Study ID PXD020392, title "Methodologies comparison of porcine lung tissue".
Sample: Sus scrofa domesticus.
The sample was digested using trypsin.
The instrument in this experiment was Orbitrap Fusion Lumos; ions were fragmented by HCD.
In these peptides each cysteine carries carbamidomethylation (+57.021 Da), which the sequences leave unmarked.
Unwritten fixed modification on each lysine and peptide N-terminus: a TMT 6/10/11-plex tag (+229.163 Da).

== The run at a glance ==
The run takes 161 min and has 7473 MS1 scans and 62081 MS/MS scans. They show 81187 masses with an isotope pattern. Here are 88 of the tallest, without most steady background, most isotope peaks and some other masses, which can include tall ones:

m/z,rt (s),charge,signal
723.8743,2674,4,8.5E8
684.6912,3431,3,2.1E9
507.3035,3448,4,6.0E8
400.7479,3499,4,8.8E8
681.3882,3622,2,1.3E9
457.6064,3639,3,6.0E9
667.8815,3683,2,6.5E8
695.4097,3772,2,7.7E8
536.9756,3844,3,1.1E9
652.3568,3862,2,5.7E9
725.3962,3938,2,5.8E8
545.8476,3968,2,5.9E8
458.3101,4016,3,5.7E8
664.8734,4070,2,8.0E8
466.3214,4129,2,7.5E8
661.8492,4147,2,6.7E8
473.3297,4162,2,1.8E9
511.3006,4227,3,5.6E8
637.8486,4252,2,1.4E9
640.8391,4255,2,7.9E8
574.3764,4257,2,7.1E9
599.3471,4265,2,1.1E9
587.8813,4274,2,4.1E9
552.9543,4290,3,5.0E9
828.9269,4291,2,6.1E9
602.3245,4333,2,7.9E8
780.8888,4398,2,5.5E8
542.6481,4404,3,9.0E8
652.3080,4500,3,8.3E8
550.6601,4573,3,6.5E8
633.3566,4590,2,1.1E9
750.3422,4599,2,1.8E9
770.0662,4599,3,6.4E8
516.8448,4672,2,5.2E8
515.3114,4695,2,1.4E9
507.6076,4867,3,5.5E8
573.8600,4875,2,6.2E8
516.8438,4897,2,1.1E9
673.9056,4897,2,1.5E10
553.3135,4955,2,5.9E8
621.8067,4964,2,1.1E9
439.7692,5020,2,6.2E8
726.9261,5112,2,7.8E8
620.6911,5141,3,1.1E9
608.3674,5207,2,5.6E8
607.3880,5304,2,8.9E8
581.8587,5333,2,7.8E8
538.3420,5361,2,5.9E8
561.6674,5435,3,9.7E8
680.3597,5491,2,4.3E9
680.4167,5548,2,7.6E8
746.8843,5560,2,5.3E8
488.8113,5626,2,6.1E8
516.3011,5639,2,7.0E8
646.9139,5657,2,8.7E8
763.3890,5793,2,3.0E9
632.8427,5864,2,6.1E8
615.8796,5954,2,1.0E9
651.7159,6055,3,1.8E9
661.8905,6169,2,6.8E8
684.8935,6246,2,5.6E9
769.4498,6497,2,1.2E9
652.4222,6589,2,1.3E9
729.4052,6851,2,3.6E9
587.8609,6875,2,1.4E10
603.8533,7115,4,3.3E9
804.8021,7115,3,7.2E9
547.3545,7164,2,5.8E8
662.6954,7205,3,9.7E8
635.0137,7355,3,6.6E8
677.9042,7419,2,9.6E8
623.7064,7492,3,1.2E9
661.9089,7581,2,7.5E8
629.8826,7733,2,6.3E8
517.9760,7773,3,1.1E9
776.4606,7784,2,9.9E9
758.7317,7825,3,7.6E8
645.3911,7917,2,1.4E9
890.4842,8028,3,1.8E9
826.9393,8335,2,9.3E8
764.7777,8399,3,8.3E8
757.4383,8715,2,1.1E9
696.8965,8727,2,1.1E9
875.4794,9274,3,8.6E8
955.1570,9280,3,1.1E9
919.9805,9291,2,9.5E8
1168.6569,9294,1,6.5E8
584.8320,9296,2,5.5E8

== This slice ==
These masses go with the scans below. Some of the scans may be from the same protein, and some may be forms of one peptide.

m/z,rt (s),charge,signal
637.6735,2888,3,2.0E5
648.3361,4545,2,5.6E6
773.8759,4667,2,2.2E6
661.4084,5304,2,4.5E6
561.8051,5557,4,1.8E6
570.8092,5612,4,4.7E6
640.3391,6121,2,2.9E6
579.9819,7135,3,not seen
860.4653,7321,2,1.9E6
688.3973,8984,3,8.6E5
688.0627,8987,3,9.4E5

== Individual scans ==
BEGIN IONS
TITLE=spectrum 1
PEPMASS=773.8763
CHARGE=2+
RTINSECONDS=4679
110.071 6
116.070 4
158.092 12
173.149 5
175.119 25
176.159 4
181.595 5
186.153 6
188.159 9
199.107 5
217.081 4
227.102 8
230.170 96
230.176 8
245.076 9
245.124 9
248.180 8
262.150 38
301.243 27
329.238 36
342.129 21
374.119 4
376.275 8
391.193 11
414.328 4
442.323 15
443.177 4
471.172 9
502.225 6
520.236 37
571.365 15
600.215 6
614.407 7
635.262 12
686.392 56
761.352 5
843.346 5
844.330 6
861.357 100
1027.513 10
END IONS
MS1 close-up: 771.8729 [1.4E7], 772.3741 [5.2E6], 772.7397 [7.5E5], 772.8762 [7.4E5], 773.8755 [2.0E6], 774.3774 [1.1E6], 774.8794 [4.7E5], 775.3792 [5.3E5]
Ions assigned: 175.119 y1 +R; 262.150 y2 +S; 391.193 y3 +E; 520.236 y4 +E; 635.262 y5 +D; 861.357 y7 +PE; 329.238 b1 +V; 442.323 b2 +I; 571.365 b3 +E; 686.392 b4 +D; 1027.513 b7 +PED; 158.092 y1-NH3; 245.124 y2-NH3; 502.225 y4-H2O; 843.346 y7-H2O; 844.330 y7-NH3; 301.243 a1; 414.328 a2; 199.107 int PE-CO; 217.081 int ES; 227.102 int PE; 245.076 int ED; 342.129 int EDP; 374.119 int EDE; 471.172 int EDPE; 600.215 int PEDEE; 230.170 whole tag
Peptide call: VIEDPEDEESR 99%
Protein: tRNA (guanine(37)-N1)-methyltransferase (TRMT5, A0A8D1L2Z0)

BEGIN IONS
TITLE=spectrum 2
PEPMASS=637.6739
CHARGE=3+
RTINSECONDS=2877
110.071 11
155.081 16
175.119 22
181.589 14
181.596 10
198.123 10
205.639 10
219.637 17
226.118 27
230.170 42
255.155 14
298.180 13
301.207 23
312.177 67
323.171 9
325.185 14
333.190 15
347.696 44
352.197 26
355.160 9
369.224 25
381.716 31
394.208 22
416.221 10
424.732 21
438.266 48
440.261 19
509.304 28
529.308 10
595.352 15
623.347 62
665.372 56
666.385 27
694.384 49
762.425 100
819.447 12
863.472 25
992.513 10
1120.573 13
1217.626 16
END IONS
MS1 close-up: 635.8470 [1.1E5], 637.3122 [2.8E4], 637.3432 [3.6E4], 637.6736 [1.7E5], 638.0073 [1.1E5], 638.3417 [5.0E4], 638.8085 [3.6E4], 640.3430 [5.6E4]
Ions assigned: 175.119 y1 +R; 369.224 y3 +PP; 440.261 y4 +A; 665.372 y6 +PQ; 333.190 y6++; 762.425 y7 +P; 381.716 y7++; 863.472 y8 +T; 992.513 y9 +E; 1120.573 y11 +GA; 1217.626 y12 +P; 301.207 b1 +A; 438.266 b2 +H; 219.637 b2++; 509.304 b3 +A; 255.155 b3++; 623.347 b4 +N; 312.177 b4++; 694.384 b5 +A; 347.696 b5++; 424.732 b7++ +PG; 352.197 y3-NH3; 416.221 b7-NH3++; 595.352 a4; 666.385 a5; 155.081 int PG; 198.123 int PQ-CO; 226.118 int PQ; 323.171 int PPQ; 355.160 int PGAE; 394.208 int PPQA; 110.071 immonium H; 230.170 whole tag
Peptide call: AHANAPGAETPPQAPPR 99%
Protein: Zinc finger protein 446 (A0A4X1W966)

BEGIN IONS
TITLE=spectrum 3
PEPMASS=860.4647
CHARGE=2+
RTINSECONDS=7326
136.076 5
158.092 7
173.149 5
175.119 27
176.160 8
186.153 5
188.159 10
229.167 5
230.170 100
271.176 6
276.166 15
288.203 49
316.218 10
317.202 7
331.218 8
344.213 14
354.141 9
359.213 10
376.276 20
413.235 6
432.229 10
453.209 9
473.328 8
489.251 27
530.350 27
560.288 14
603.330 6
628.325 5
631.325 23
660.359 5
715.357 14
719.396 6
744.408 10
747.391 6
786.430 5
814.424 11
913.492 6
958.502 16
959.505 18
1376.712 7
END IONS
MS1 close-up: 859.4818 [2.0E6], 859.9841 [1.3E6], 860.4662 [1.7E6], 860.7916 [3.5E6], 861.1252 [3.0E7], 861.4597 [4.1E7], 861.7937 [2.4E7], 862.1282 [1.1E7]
Ions assigned: 175.119 y1 +R; 288.203 y2 +L; 1376.712 y14; 344.213 b1 +N; 413.235 b2 +S(-h2o); 628.325 b5 +GSA; 715.357 b6 +S; 814.424 b7 +V; 913.492 b8 +V; 158.092 y1-NH3; 271.176 y2-NH3; 316.218 a1; 786.430 a7; 136.076 immonium Y; 230.170 whole tag
Peptide call: NS(-h2o)GSASVVLGAYDLR 60%; NSGS(-h2o)ASVVLGAYDLR 20%; NSGSAS(-h2o)VVLGAYDLR 10%
Same sequence; the site is what is uncertain.
Protein: Azurocidin (AZU1, P80015)

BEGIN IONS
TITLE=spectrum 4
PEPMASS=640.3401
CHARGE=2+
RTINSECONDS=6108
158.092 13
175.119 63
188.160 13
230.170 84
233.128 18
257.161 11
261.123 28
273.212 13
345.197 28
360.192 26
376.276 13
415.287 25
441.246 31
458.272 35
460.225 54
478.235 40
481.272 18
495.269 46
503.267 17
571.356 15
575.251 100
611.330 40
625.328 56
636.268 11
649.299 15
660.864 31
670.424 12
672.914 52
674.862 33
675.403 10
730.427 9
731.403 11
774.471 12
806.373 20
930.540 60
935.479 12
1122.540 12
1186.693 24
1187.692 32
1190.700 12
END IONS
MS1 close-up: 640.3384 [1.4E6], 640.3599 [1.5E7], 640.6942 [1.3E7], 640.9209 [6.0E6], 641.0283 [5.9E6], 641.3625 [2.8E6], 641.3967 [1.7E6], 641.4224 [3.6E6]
Ions assigned: 175.119 y1 +R; 935.479 y8; 345.197 b1 +D; 636.268 b3 +MC; 806.373 b5 +IG; 158.092 y1-NH3; 257.161 y5-H2O++; 230.170 whole tag
Peptide call: DMCIGVISR 90%
Protein: a variant or close relative of Azurocidin (AZU1, P80015)

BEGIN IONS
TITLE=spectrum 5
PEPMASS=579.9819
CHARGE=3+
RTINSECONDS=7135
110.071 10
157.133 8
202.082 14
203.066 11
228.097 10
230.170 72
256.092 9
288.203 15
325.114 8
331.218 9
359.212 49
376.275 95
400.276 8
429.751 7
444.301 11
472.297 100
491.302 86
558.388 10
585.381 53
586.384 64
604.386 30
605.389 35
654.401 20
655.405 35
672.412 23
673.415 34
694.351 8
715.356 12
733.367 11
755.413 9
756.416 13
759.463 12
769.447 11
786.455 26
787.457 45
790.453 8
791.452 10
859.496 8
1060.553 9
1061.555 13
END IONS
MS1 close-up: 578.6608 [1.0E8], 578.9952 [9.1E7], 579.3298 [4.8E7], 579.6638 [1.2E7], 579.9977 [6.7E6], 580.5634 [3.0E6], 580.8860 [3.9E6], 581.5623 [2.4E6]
Ions assigned: 288.203 y2 +LR; 694.351 y6; 733.367 b6; 715.356 b6-H2O; 230.170 whole tag
Peptide call: NSGSASVVLGAYDLR 50%; another sequence or form 50%
Protein: Azurocidin (AZU1, P80015), if the peptide is right

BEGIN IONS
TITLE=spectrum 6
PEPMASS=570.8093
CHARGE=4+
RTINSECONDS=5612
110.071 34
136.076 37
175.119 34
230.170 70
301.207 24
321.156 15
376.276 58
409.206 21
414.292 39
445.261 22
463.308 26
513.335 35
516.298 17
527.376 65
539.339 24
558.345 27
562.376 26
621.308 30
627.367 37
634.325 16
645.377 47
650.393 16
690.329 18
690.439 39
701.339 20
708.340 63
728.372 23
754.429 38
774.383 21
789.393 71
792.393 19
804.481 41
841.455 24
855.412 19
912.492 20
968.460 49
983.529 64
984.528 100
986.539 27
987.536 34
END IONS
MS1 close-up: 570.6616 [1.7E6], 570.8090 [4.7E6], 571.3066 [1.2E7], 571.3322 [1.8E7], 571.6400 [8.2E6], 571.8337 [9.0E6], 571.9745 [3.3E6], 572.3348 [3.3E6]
Ions assigned: 376.276 y1 +K; 513.335 y2 +H; 650.393 y3 +H; 516.298 b3 +QTG; 789.393 b6 +ASD; 983.529 b8-H2O; 984.528 b8-NH3; 110.071 immonium H; 230.170 whole tag
Peptide call: QTGASDVITWNDIHHK 90%
Protein: E3 ubiquitin-protein ligase (A0A481DGC9)
Further peaks fit a co-eluting peptide: AILYNYR/2 at m/z 571.33, with 175.119 y1; 414.292 b2; 527.376 b3; 690.439 b4; 728.372 y5; 804.481 b5; 841.455 y6

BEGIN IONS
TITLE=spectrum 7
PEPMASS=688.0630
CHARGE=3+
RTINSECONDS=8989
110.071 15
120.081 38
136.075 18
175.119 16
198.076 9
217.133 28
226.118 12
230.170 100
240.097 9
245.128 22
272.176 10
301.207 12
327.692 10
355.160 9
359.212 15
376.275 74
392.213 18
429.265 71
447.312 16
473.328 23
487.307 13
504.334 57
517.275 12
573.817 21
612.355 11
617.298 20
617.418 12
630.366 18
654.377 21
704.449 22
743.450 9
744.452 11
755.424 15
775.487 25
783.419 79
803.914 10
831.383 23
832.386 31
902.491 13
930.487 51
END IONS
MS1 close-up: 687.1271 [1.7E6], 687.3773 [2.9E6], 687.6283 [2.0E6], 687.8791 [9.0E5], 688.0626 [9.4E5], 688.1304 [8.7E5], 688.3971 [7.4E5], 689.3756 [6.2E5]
Ions assigned: 376.275 y1 +K; 504.334 y2 +Q; 617.418 y3 +I; 704.449 y4 +S; 775.487 y5 +A; 301.207 b1 +A; 429.265 b2 +Q; 654.377 b4 +PQ; 783.419 b5 +E; 930.487 b6 +F; 487.307 y2-NH3; 755.424 a5; 902.491 a6; 217.133 int FP-CO; 226.118 int QP; 245.128 int FP; 355.160 int PQE; 120.081 immonium F; 230.170 whole tag
Peptide call: AQPQEFPFLASIQK 99%
Protein: Azurocidin (AZU1, P80015)

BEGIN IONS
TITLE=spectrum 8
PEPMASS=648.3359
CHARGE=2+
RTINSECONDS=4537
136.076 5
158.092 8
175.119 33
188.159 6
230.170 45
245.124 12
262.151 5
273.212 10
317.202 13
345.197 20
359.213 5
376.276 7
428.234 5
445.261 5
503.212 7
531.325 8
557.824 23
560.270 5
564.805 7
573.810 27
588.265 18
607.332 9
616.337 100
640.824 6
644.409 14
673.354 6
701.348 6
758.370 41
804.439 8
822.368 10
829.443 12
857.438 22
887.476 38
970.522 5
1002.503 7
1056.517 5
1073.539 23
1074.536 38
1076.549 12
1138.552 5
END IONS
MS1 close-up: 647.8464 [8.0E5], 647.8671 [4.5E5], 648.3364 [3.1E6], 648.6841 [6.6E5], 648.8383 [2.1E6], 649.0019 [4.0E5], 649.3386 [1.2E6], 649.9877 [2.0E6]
Against scan 4, this peptide measures about 15.99 Da heavier. The peaks in common include scan 4's b1 and y1. Moved by the same mass: scan 4's b5 to 822.368.
Ions assigned: 175.119 y1 +R; 262.151 y2 +S; 531.325 y5 +GVI; 644.409 y6 +I; 804.439 y7 +C; 345.197 b1 +D; 822.368 b5; 158.092 y1-NH3; 245.124 y2-NH3; 887.476 y8-CH4SO; 428.234 b2-CH4SO; 588.265 b3-CH4SO; 701.348 b4-CH4SO; 758.370 b5-CH4SO; 857.438 b6-CH4SO; 970.522 b7-CH4SO; 317.202 a1; 616.337 prec-CH4SO++; 230.170 whole tag
Peptide call: DM(ox)CIGVISR 99%
Protein: a variant or close relative of Azurocidin (AZU1, P80015)

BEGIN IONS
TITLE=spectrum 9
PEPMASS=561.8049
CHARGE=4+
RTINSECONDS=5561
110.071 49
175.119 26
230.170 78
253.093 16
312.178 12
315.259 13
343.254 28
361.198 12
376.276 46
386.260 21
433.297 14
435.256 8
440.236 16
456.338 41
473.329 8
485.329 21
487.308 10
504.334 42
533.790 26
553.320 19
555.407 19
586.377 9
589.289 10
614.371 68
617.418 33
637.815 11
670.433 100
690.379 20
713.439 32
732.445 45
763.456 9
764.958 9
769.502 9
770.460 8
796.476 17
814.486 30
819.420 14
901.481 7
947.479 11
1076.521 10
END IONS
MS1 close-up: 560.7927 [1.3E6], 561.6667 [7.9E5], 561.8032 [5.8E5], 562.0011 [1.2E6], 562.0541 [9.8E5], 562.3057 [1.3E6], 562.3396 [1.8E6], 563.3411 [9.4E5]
Ions assigned: 175.119 y1 +R; 312.178 y2 +H; 440.236 y3 +Q; 553.320 y4 +L; 690.379 y5 +H; 819.420 y6 +E; 947.479 y7 +Q; 1076.521 y8 +E; 589.289 y9++ +T; 637.815 y10++ +P; 343.254 b1 +I; 456.338 b2 +L; 555.407 b3 +V; 670.433 b4 +D; 769.502 b5 +V; 315.259 a1; 110.071 immonium H; 230.170 whole tag
Peptide call: ILVDVSNPTEQEHLQHR 99%
Protein: STEAP3 metalloreductase (STEAP3, A0A8D1REV5)
Further peaks fit a co-eluting peptide: GVVEVTHDLQK/3 at m/z 561.67, with 376.276 y1; 386.260 b2; 485.329 b3; 504.334 y2; 614.371 b4; 617.418 y3; 713.439 b5; 732.445 y4; 814.486 b6

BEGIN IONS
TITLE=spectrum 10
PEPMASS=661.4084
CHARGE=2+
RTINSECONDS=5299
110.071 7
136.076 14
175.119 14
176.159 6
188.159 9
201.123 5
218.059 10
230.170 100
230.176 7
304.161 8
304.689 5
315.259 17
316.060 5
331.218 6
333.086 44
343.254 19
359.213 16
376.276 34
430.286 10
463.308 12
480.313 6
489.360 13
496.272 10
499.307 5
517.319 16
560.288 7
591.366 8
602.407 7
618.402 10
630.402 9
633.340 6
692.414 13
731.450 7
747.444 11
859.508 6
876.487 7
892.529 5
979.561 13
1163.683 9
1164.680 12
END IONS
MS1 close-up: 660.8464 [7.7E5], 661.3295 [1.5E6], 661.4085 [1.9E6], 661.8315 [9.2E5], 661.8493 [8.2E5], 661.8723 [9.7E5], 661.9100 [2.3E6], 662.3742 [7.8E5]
Ions assigned: 376.276 y1 +K; 463.308 y2 +S; 591.366 y3 +Q; 692.414 y4 +T; 892.529 y6 +SL; 979.561 y7 +S; 343.254 b1 +I; 430.286 b2 +S; 517.319 b3 +S; 630.402 b4 +L; 731.450 b5 +T; 859.508 b6 +Q; 499.307 b3-H2O; 315.259 a1; 602.407 a4; 230.170 whole tag
Peptide call: ISSLTQSK 99%
Protein: E3 ubiquitin-protein ligase (A0A481DGC9)

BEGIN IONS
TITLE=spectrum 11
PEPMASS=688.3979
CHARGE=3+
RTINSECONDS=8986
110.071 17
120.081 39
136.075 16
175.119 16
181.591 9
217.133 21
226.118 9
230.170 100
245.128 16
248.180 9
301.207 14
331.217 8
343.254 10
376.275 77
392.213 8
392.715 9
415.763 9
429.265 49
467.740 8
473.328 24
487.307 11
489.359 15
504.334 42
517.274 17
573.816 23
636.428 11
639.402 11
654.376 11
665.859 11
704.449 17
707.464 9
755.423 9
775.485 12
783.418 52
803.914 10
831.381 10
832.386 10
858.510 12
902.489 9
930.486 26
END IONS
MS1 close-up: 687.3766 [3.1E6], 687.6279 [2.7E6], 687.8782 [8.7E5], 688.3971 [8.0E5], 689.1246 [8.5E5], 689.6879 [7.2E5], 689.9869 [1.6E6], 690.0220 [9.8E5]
Ions assigned: 376.275 y1 +K; 504.334 y2 +Q; 704.449 y4 +SI; 775.485 y5 +A; 301.207 b1 +A; 429.265 b2 +Q; 654.376 b4 +PQ; 783.418 b5 +E; 930.486 b6 +F; 487.307 y2-NH3; 755.423 a5; 902.489 a6; 217.133 int FP-CO; 226.118 int QP; 245.128 int FP; 120.081 immonium F; 230.170 whole tag
Peptide call: AQPQEFPFLASIQK selected as M+1 99%
Protein: Azurocidin (AZU1, P80015)

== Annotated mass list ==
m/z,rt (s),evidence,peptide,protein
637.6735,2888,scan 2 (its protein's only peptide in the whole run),AHANAPGAETPPQAPPR,Zinc finger protein 446 (A0A4X1W966) (rests on one peptide)
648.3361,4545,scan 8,DM(ox)CIGVISR,a variant or close relative of AZU1
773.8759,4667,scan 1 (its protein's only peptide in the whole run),VIEDPEDEESR,TRMT5 (rests on one peptide)
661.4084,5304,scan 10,ISSLTQSK,E3 ubiquitin-protein ligase (A0A481DGC9)
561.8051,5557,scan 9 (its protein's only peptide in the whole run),ILVDVSNPTEQEHLQHR,STEAP3 (rests on one peptide)
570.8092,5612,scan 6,QTGASDVITWNDIHHK,E3 ubiquitin-protein ligase (A0A481DGC9)
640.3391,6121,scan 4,DMCIGVISR,a variant or close relative of AZU1
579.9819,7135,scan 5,NSGSASVVLGAYDLR (only a guess),"AZU1, if the peptide is right"
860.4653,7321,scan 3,NS(-h2o)GSASVVLGAYDLR (site uncertain),AZU1
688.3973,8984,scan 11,AQPQEFPFLASIQK selected as M+1,AZU1
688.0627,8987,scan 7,AQPQEFPFLASIQK,AZU1

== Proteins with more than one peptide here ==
- Scans 3, 4, 7, 8 and 11: 3 peptides of Azurocidin (AZU1, P80015) or of its close relatives. Scan 5 may belong here too.
- Scans 6 and 10: 2 peptides of E3 ubiquitin-protein ligase (A0A481DGC9). These scans cover residues 169-176 and 762-777 of its 808 residues.